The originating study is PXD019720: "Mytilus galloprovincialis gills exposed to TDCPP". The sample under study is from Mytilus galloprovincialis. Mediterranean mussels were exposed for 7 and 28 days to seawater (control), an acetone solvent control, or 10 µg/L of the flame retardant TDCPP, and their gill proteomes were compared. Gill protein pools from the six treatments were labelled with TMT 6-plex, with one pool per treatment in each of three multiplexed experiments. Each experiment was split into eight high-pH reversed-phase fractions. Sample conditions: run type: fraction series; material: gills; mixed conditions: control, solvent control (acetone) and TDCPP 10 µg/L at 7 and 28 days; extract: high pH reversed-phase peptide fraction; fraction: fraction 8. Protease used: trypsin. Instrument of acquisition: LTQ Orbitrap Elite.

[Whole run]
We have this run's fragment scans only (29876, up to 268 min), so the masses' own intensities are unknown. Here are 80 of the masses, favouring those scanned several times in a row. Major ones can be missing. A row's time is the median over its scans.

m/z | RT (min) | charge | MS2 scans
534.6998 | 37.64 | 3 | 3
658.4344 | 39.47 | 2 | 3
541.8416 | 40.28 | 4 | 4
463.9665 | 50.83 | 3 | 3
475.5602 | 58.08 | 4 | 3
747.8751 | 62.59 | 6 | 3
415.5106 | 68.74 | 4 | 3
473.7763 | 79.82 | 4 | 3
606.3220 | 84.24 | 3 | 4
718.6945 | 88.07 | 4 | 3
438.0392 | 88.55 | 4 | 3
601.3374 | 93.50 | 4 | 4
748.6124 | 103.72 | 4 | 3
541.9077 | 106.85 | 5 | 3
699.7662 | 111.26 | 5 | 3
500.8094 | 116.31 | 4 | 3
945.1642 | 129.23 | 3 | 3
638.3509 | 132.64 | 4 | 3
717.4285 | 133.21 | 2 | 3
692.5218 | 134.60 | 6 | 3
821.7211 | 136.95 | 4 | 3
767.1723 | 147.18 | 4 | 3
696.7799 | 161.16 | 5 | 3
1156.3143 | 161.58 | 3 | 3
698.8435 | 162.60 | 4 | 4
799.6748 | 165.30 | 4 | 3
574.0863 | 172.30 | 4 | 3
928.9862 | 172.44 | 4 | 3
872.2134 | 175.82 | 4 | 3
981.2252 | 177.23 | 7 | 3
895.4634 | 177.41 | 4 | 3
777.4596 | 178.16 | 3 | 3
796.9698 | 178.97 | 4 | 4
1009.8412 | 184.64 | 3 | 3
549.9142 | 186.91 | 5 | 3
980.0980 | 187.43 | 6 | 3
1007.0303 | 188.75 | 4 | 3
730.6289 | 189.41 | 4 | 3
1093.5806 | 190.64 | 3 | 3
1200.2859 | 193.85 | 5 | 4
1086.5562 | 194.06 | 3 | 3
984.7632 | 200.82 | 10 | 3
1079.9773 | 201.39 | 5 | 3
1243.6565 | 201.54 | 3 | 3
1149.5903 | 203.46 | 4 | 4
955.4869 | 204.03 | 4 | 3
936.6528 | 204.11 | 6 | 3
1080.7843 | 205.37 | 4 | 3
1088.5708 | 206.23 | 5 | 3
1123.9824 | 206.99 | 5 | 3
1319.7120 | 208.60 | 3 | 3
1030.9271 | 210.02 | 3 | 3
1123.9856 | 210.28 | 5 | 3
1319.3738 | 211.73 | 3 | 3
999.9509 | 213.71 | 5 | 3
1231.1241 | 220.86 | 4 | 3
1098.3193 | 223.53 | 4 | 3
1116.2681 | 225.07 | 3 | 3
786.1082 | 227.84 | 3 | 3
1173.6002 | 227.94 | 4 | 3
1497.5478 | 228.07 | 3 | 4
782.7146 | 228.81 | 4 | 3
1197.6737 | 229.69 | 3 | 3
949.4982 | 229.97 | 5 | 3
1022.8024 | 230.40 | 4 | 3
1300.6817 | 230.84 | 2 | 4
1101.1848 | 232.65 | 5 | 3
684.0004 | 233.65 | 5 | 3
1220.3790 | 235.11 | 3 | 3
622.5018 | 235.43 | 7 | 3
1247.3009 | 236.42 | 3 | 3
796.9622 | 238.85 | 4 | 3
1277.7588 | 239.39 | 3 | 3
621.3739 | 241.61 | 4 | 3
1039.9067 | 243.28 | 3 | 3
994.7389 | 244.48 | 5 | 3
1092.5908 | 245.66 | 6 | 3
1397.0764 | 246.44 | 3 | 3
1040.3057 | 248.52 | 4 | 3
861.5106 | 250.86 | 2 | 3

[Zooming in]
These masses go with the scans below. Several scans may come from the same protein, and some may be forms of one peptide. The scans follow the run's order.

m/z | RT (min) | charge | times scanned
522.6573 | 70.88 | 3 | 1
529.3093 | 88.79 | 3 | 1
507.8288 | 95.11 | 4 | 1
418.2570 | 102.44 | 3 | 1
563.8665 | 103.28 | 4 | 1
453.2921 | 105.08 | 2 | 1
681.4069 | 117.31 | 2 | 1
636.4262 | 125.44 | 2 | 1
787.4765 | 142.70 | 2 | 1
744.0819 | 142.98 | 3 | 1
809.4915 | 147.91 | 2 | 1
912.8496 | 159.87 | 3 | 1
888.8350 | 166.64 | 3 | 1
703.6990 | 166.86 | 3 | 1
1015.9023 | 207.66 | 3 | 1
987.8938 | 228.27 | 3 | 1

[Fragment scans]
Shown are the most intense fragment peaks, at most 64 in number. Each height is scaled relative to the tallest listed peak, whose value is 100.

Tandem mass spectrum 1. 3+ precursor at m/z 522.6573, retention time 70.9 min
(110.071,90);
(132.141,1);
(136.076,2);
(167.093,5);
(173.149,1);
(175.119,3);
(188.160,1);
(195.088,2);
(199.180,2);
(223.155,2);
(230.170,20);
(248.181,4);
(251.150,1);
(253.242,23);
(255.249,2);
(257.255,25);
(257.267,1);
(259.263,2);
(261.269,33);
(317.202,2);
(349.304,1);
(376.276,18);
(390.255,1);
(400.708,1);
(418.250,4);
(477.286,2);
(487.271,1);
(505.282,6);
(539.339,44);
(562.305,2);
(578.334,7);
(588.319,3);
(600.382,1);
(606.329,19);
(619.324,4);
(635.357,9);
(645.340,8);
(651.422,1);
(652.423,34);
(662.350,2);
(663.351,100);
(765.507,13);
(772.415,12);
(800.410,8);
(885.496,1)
Top candidate: unassigned
Some peaks fit a peptide that may have been co-isolated: (+229.16)-STSTGHLIYK(+229.16) [z=3] - y1 376.276, b2 418.250, b3 505.282, y2 539.339, b4 606.329, y3 652.423, b5 663.351, y4 765.507, b6 800.410

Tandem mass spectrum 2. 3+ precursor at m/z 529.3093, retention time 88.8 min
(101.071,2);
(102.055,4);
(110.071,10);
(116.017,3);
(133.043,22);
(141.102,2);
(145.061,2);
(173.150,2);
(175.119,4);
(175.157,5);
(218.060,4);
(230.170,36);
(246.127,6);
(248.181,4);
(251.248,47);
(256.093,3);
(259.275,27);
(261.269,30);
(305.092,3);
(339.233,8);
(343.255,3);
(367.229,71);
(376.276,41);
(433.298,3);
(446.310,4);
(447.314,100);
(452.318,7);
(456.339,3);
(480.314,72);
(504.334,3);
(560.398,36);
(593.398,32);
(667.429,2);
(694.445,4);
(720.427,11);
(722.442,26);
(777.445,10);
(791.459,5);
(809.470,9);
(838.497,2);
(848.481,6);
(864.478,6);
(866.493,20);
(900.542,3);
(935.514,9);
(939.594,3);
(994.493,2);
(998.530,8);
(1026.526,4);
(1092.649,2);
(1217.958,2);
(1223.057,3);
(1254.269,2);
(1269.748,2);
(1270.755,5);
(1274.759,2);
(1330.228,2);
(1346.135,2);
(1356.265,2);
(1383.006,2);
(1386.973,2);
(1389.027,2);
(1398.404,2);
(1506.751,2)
Top candidate: (+229.16)-HLLESGC(+57.02)LAK(+229.16)
P(correct): 99%
Source protein: Uncharacterized protein (MGAL_10B037996, A0A8B6BYY3)
Explained peaks:
mz,ion
376.276,y1
447.314,y2
560.398,y3
720.427,y4
777.445,y5
864.478,y6
367.229,b1
480.314,b2
593.398,b3
722.442,b4
809.470,b5
866.493,b6
1026.526,b7
791.459,b5-H2O
848.481,b6-H2O
339.233,a1
452.318,a2
694.445,a4
838.497,a6
998.530,a7
145.061,int SG
218.060,int GC(+57.02)
305.092,int SGC(+57.02)
102.055,immonium E
110.071,immonium H
133.043,immonium C(cam)
230.170,tag ion

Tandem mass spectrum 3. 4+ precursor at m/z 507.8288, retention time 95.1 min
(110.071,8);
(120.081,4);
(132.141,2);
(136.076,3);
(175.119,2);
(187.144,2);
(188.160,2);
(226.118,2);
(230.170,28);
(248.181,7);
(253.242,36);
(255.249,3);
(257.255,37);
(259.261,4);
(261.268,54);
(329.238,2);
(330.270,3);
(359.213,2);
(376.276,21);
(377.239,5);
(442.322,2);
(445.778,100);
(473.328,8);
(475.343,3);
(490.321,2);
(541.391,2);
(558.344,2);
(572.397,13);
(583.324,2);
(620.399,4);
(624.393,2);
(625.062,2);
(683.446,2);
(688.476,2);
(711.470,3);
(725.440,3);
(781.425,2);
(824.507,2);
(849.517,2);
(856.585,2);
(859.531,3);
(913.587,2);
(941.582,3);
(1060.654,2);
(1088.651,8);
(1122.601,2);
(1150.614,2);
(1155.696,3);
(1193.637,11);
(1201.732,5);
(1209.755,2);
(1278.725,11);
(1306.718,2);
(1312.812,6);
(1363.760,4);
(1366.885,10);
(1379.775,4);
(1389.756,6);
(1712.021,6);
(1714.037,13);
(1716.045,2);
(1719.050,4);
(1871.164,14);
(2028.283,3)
Top candidate: (+229.16)-EK(+229.16)PQFIVRPVK(+229.16)
P(correct): 90%
Source protein: Neuronal cell adhesion molecule (MGAL_10B040741, A0A8B6CBW5)
Explained peaks:
mz,ion
376.276,y1
475.343,y2
572.397,y3
359.213,b1
941.582,b4
1088.651,b5
1201.732,b6
711.470,y4-NH3
688.476,a2
913.587,a4
1060.654,a5
2028.283,p
120.081,immonium F
230.170,tag ion

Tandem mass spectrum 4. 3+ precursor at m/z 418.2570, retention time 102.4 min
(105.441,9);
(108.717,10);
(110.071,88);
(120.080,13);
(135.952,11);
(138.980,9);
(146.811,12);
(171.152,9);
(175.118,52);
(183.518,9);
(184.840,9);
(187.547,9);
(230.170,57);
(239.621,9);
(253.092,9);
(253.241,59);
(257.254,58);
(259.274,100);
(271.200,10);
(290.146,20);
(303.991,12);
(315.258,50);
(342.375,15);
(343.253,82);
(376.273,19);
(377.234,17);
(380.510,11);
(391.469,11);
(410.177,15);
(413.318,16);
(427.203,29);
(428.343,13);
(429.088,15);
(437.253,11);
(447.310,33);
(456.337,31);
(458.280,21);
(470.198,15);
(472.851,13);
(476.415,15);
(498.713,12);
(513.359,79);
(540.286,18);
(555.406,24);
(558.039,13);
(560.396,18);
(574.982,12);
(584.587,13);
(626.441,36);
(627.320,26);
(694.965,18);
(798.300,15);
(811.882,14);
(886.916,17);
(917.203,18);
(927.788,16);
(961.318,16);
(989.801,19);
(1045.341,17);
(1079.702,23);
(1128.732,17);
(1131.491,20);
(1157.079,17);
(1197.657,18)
Top candidate: (+229.16)-IIGLSLHDR
P(correct): 99%
Source protein: RRM domain-containing protein (MGAL_10B020971, A0A8B6BZT7)
Explained peaks:
mz,ion
175.118,y1
290.146,y2
427.203,y3
540.286,y4
627.320,y5
343.253,b1
456.337,b2
513.359,b3
626.441,b4
410.177,y3-NH3
315.258,a1
428.343,a2
110.071,immonium H
230.170,tag ion

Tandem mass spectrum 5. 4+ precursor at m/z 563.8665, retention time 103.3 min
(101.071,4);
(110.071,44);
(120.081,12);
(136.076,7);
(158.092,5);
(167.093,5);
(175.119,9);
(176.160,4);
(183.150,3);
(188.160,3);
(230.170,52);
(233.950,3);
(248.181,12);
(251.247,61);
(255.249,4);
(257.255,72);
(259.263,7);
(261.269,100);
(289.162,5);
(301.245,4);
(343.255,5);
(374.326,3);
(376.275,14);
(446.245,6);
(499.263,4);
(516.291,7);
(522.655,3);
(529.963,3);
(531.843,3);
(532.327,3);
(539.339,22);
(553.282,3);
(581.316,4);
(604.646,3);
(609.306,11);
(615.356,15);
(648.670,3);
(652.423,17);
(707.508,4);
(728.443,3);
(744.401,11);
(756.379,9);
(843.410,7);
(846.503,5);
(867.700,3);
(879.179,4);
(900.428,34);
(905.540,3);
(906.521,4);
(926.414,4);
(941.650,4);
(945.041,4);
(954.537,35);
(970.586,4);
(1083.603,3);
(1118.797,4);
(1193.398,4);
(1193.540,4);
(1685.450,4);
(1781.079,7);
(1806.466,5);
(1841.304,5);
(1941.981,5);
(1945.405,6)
Top candidate: (+229.16)-K(+229.16)ILQK(+229.16)PIEVQVGGR
P(correct): 90%
Source protein: Probable ATP-dependent RNA helicase DDX46 (MGAL_10B004034, A0A8B6EF07)
Explained peaks:
mz,ion
175.119,y1
289.162,y3
516.291,y5
615.356,y6
744.401,y7
954.537,y9
941.650,b4
158.092,y1-NH3
499.263,y5-NH3
101.071,immonium Q
230.170,tag ion

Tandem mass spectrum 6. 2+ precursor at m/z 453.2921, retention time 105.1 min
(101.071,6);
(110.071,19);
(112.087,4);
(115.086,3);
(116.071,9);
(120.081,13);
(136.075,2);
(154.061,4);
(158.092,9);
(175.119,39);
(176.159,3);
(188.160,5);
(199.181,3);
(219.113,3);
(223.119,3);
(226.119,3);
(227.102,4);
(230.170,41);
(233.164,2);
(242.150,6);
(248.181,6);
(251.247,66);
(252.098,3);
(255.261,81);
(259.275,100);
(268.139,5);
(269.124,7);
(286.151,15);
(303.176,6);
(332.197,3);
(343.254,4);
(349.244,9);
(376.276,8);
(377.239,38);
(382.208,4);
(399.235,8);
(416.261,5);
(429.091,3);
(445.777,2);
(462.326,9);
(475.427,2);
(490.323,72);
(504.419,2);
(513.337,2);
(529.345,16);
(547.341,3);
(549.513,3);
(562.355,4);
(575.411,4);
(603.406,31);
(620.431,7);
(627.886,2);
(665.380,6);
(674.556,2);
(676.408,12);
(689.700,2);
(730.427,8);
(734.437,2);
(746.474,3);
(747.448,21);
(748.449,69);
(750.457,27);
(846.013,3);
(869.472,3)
Top candidate: no peptide assigned

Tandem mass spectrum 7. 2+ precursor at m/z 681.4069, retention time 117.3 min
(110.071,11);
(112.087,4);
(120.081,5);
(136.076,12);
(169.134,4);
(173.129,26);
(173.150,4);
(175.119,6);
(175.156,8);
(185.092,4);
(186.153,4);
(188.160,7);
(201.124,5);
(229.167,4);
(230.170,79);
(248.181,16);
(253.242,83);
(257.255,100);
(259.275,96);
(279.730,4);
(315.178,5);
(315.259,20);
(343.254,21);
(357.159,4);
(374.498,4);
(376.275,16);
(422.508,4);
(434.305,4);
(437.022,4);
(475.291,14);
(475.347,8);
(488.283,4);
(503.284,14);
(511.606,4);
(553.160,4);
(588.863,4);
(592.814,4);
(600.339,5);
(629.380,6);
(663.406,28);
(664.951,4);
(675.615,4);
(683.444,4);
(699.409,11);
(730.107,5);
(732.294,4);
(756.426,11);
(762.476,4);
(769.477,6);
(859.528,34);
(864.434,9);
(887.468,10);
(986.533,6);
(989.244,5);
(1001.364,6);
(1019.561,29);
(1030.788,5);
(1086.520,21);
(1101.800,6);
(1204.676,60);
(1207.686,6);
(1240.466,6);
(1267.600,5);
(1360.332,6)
Top candidate: (+229.16)-IC(+57.02)PVGMVK(+229.16)
P(correct): 99%
Source protein: C2H2-type domain-containing protein (MGAL_10B001317, A0A8B6G865)
Explained peaks:
mz,ion
376.275,y1
475.347,y2
663.406,y4
762.476,y5
859.528,y6
1019.561,y7
343.254,b1
503.284,b2
600.339,b3
699.409,b4
756.426,b5
887.468,b6
986.533,b7
315.259,a1
475.291,a2
357.159,int C(+57.02)PV
230.170,tag ion

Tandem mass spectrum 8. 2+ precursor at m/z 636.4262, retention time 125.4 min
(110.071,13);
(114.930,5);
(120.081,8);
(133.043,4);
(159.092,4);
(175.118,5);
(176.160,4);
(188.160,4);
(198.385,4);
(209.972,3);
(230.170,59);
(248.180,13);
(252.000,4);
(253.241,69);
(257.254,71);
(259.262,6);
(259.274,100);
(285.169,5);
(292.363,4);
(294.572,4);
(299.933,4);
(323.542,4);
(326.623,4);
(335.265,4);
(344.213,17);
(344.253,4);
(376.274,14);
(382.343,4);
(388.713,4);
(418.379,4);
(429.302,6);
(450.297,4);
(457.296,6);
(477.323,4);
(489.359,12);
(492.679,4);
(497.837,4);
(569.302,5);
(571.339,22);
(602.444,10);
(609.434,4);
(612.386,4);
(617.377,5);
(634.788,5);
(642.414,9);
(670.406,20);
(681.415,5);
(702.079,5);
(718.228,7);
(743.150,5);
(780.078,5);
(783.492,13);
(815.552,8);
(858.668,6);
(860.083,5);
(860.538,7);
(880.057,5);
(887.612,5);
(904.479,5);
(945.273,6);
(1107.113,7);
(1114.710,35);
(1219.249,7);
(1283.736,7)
Top candidate: (+229.16)-NINVILK(+229.16)
P(correct): 95%
Source protein: Neuronal cell adhesion molecule (MGAL_10B040741, A0A8B6CBW5)
Explained peaks:
mz,ion
376.274,y1
489.359,y2
602.444,y3
815.552,y5
344.213,b1
457.296,b2
571.339,b3
670.406,b4
783.492,b5
429.302,a2
642.414,a4
230.170,tag ion

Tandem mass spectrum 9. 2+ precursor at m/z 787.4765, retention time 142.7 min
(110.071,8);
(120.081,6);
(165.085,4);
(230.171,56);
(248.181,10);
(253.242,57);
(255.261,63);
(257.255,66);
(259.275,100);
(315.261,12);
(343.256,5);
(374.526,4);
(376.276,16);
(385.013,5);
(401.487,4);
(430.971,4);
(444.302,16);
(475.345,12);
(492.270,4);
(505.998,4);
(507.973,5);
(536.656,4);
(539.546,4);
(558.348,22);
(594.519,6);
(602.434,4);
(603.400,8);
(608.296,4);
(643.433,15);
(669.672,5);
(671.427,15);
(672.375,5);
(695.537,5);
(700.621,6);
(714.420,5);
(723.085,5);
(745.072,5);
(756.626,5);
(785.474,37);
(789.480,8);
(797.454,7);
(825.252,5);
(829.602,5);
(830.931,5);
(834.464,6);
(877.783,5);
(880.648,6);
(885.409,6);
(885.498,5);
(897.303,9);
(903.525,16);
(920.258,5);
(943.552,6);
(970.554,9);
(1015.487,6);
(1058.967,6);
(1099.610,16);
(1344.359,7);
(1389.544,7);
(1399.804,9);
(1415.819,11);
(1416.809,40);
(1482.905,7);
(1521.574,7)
Top candidate: (+229.16)-LTNINWQVK(+229.16)
P(correct): 99%
Source protein: LKD-rich protein-1 (A0A0K0YB29)
Explained peaks:
mz,ion
376.276,y1
475.345,y2
603.400,y3
789.480,y4
903.525,y5
343.256,b1
444.302,b2
558.348,b3
671.427,b4
785.474,b5
1099.610,b7
315.261,a1
643.433,a4
230.171,tag ion

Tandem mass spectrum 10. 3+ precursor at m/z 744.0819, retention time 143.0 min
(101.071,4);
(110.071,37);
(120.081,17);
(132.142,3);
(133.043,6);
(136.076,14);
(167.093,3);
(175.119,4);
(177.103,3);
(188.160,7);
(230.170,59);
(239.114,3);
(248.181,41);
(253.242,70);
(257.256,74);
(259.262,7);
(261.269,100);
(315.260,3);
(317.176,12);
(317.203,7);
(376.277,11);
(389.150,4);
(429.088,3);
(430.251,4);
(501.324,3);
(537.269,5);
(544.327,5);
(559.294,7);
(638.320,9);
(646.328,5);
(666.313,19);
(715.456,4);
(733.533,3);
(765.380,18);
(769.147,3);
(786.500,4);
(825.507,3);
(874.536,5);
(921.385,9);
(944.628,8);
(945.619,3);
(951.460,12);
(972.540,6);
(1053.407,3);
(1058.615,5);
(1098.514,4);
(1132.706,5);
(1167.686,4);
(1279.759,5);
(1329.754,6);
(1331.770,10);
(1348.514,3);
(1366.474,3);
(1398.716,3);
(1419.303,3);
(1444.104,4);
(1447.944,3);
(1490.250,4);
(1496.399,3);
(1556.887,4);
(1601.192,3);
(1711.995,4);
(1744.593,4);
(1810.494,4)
Top candidate: (+229.16)-FC(+57.02)EVWFTSPNK(+229.16)K(+229.16)
P(correct): 99%
Source protein: DNA endonuclease RBBP8 (MGAL_10B029839, A0A8B6EYW9)
Explained peaks:
mz,ion
376.277,y1
733.533,y2
944.628,y4
1132.706,y6
537.269,b2
666.313,b3
765.380,b4
951.460,b5
638.320,a3
120.081,immonium F
133.043,immonium C(cam)
230.170,tag ion

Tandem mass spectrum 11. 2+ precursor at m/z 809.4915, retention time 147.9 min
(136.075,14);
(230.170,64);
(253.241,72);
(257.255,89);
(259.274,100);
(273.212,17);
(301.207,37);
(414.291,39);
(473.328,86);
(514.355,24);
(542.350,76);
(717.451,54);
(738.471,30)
Top candidate: (+229.16)-ALQPVYPFPK(+229.16)
P(correct): 99%
Source protein: LKD-rich protein-1 (A0A0K0YB29)
Explained peaks:
mz,ion
473.328,y2
717.451,y4
301.207,b1
414.291,b2
542.350,b3
738.471,b5
273.212,a1
514.355,a3
136.075,immonium Y
230.170,tag ion

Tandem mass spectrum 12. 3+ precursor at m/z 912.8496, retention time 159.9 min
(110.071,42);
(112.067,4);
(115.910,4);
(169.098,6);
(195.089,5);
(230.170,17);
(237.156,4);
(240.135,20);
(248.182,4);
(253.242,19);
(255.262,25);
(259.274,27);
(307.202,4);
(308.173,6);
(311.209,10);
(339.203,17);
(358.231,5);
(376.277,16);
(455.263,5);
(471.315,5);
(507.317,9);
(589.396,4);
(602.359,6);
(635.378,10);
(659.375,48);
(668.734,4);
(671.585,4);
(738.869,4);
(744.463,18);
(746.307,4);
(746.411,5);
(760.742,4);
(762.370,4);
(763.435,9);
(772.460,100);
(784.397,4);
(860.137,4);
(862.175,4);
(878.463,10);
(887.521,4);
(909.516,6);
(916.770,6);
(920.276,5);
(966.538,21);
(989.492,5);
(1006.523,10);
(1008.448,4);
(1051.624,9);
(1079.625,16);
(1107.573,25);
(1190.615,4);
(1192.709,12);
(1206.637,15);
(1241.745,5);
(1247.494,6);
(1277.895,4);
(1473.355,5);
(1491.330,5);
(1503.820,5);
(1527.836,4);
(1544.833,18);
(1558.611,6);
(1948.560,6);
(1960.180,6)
Top candidate: (+229.16)-QLMGIHGLLPAAVVTQDQQMK(+229.16)
P(correct): 99%
Source protein: Malic enzyme (MGAL_10B040490, A0A8B6DP52)
Explained peaks:
mz,ion
376.277,y1
507.317,y2
635.378,y3
763.435,y4
878.463,y5
1006.523,y6
1107.573,y7
1206.637,y8
1544.833,y12
358.231,b1
471.315,b2
602.359,b3
659.375,b4
772.460,b5
909.516,b6
455.263,b6++
966.538,b7
1079.625,b8
1192.709,b9
746.411,y4-NH3
989.492,y6-NH3
744.463,a5
1051.624,a8
169.098,int PA
195.089,int HG
240.135,int PAA
308.173,int GIH
339.203,int PAAV
110.071,immonium H
230.170,tag ion

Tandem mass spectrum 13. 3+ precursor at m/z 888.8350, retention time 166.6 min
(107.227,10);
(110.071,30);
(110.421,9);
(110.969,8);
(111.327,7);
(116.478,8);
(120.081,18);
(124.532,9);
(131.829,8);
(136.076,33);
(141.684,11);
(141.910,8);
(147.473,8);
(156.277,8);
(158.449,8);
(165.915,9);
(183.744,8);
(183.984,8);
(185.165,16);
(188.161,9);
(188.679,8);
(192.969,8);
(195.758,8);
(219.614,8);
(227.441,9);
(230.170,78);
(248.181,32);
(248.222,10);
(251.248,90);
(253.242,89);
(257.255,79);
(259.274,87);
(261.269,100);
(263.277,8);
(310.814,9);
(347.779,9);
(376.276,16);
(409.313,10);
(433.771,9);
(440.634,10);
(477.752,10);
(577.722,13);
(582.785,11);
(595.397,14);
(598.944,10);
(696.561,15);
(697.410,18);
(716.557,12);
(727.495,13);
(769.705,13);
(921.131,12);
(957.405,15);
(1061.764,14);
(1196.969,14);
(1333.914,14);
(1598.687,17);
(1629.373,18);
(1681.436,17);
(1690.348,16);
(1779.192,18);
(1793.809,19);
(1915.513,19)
Top candidate: unassigned

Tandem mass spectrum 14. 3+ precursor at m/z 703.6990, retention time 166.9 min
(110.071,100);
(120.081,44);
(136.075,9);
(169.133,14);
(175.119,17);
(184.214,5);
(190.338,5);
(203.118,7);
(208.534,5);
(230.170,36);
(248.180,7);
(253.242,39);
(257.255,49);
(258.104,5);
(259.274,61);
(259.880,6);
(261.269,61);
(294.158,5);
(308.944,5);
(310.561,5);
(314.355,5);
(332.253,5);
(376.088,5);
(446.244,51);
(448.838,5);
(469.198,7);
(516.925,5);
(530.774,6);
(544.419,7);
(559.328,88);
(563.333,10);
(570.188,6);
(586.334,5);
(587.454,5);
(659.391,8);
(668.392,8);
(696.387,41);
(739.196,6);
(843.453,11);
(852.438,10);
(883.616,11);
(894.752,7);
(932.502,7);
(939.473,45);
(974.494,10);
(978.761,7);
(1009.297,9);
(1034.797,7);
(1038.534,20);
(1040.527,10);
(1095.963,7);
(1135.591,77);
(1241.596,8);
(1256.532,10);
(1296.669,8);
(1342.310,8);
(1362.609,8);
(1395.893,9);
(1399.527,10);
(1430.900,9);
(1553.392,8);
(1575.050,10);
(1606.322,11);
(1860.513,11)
Top candidate: (+229.16)-TDIHFMPVSGMTGAFLR
P(correct): 99%
Source protein: Peptide chain release factor subunit 3 (MGAL_10B041254, A0A8B6GPZ6)
Explained peaks:
mz,ion
175.119,y1
563.333,y5
852.438,y8
939.473,y9
1038.534,y10
1135.591,y11
446.244,b2
559.328,b3
696.387,b4
843.453,b5
974.494,b6
1296.669,b10-H2O
668.392,a4
110.071,immonium H
120.081,immonium F
230.170,tag ion

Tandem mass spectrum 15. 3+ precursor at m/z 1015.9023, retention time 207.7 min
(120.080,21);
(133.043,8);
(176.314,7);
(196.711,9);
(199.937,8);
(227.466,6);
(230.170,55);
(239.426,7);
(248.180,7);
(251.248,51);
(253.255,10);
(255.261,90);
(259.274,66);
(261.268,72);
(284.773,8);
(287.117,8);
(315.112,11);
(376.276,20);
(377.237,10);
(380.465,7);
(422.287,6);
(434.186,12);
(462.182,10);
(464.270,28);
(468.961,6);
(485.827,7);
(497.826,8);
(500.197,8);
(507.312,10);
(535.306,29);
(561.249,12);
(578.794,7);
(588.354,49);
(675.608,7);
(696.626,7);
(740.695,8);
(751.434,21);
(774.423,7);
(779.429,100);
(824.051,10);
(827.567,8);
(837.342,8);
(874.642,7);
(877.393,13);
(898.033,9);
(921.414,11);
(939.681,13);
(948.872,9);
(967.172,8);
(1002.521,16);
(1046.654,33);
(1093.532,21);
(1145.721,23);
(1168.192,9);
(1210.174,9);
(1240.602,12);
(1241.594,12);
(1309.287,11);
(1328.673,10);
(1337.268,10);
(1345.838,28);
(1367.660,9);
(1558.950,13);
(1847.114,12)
Top candidate: (+229.16)-FSAPFPGC(+57.02)FVFNVSLVTK(+229.16)PDK(+229.16) selected as M+1
P(correct): 99%
Source protein: C1q domain-containing protein (MGAL_10B058542, A0A8B6DVP0)
Explained peaks:
mz,ion
376.276,y1
588.354,y3
1046.654,y5
1145.721,y6
1345.838,y8
1558.950,y10
377.237,b1
464.270,b2
535.306,b3
779.429,b5
1093.532,b8
1240.602,b9
507.312,a3
751.434,a5
315.112,int PGC(+57.02)
462.182,int FPGC(+57.02)
561.249,int PGC(+57.02)FV
120.080,immonium F
133.043,immonium C(cam)
230.170,tag ion
1241.594,b9 iso1

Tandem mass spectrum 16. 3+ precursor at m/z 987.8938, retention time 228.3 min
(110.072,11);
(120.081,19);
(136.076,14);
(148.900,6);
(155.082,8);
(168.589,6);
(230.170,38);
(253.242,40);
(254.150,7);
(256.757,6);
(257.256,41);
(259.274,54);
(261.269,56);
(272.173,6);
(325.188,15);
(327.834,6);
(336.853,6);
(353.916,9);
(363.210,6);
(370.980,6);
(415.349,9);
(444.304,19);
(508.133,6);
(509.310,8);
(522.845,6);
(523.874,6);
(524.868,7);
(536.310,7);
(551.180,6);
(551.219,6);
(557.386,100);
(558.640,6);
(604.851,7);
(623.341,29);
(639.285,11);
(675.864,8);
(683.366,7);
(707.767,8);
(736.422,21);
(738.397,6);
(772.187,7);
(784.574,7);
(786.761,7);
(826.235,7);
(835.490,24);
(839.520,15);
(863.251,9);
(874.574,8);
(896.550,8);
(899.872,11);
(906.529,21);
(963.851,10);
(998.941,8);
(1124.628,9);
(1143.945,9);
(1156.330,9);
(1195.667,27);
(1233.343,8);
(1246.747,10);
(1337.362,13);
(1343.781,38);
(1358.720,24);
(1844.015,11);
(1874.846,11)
Top candidate: (+229.16)-TLIPGQGNNAYIFPGVALAVISC(+57.02)K(+229.16)
P(correct): 99%
Source protein: Malic enzyme (MGAL_10B040490, A0A8B6DP52)
Explained peaks:
mz,ion
536.310,y2
623.341,y3
736.422,y4
835.490,y5
906.529,y6
1246.747,y10
1343.781,y11
444.304,b2
557.386,b3
839.520,b6
896.550,b7
1124.628,b9
1195.667,b10
1358.720,b11
155.082,int PG
254.150,int PGV
325.188,int PGVA
509.310,int PGVALA
120.081,immonium F
136.076,immonium Y
230.170,tag ion

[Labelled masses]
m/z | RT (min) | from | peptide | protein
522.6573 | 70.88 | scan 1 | unlabelled | -
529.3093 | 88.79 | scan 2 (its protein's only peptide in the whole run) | (+229.16)-HLLESGC(+57.02)LAK(+229.16) | Uncharacterized protein (A0A8B6BYY3) (rests on one peptide)
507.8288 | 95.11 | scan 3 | (+229.16)-EK(+229.16)PQFIVRPVK(+229.16) | Neuronal cell adhesion molecule (A0A8B6CBW5)
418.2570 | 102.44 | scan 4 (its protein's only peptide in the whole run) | (+229.16)-IIGLSLHDR | RRM domain-containing protein (A0A8B6BZT7) (rests on one peptide)
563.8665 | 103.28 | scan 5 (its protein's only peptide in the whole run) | (+229.16)-K(+229.16)ILQK(+229.16)PIEVQVGGR | Probable ATP-dependent RNA helicase DDX46 (A0A8B6EF07) (rests on one peptide)
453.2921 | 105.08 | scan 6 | unlabelled | -
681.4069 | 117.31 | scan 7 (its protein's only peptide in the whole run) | (+229.16)-IC(+57.02)PVGMVK(+229.16) | C2H2-type domain-containing protein (A0A8B6G865) (rests on one peptide)
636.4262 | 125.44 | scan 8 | (+229.16)-NINVILK(+229.16) | Neuronal cell adhesion molecule (A0A8B6CBW5)
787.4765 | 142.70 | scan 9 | (+229.16)-LTNINWQVK(+229.16) | LKD-rich protein-1 (A0A0K0YB29)
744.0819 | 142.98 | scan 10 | (+229.16)-FC(+57.02)EVWFTSPNK(+229.16)K(+229.16) | DNA endonuclease RBBP8 (A0A8B6EYW9)
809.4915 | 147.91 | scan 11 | (+229.16)-ALQPVYPFPK(+229.16) | LKD-rich protein-1 (A0A0K0YB29)
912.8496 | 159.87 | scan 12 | (+229.16)-QLMGIHGLLPAAVVTQDQQMK(+229.16) | Malic enzyme (A0A8B6DP52)
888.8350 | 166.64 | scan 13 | unlabelled | -
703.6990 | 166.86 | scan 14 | (+229.16)-TDIHFMPVSGMTGAFLR | Peptide chain release factor subunit 3 (A0A8B6GPZ6)
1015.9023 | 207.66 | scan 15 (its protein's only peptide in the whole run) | (+229.16)-FSAPFPGC(+57.02)FVFNVSLVTK(+229.16)PDK(+229.16) selected as M+1 | C1q domain-containing protein (A0A8B6DVP0) (rests on one peptide)
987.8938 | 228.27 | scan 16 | (+229.16)-TLIPGQGNNAYIFPGVALAVISC(+57.02)K(+229.16) | Malic enzyme (A0A8B6DP52)

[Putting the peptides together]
- Scans 3 and 8: 2 peptides of Neuronal cell adhesion molecule (MGAL_10B040741, A0A8B6CBW5). These scans cover residues 305-311 and 412-422 of its 1364 residues.
- Scans 9 and 11: 2 peptides of LKD-rich protein-1 (A0A0K0YB29). These scans cover residues 119-128 and 151-159 of its 223 residues.
- Scans 12 and 16: 2 peptides of Malic enzyme (MGAL_10B040490, A0A8B6DP52). These scans cover residues 76-96 and 487-510 of its 608 residues.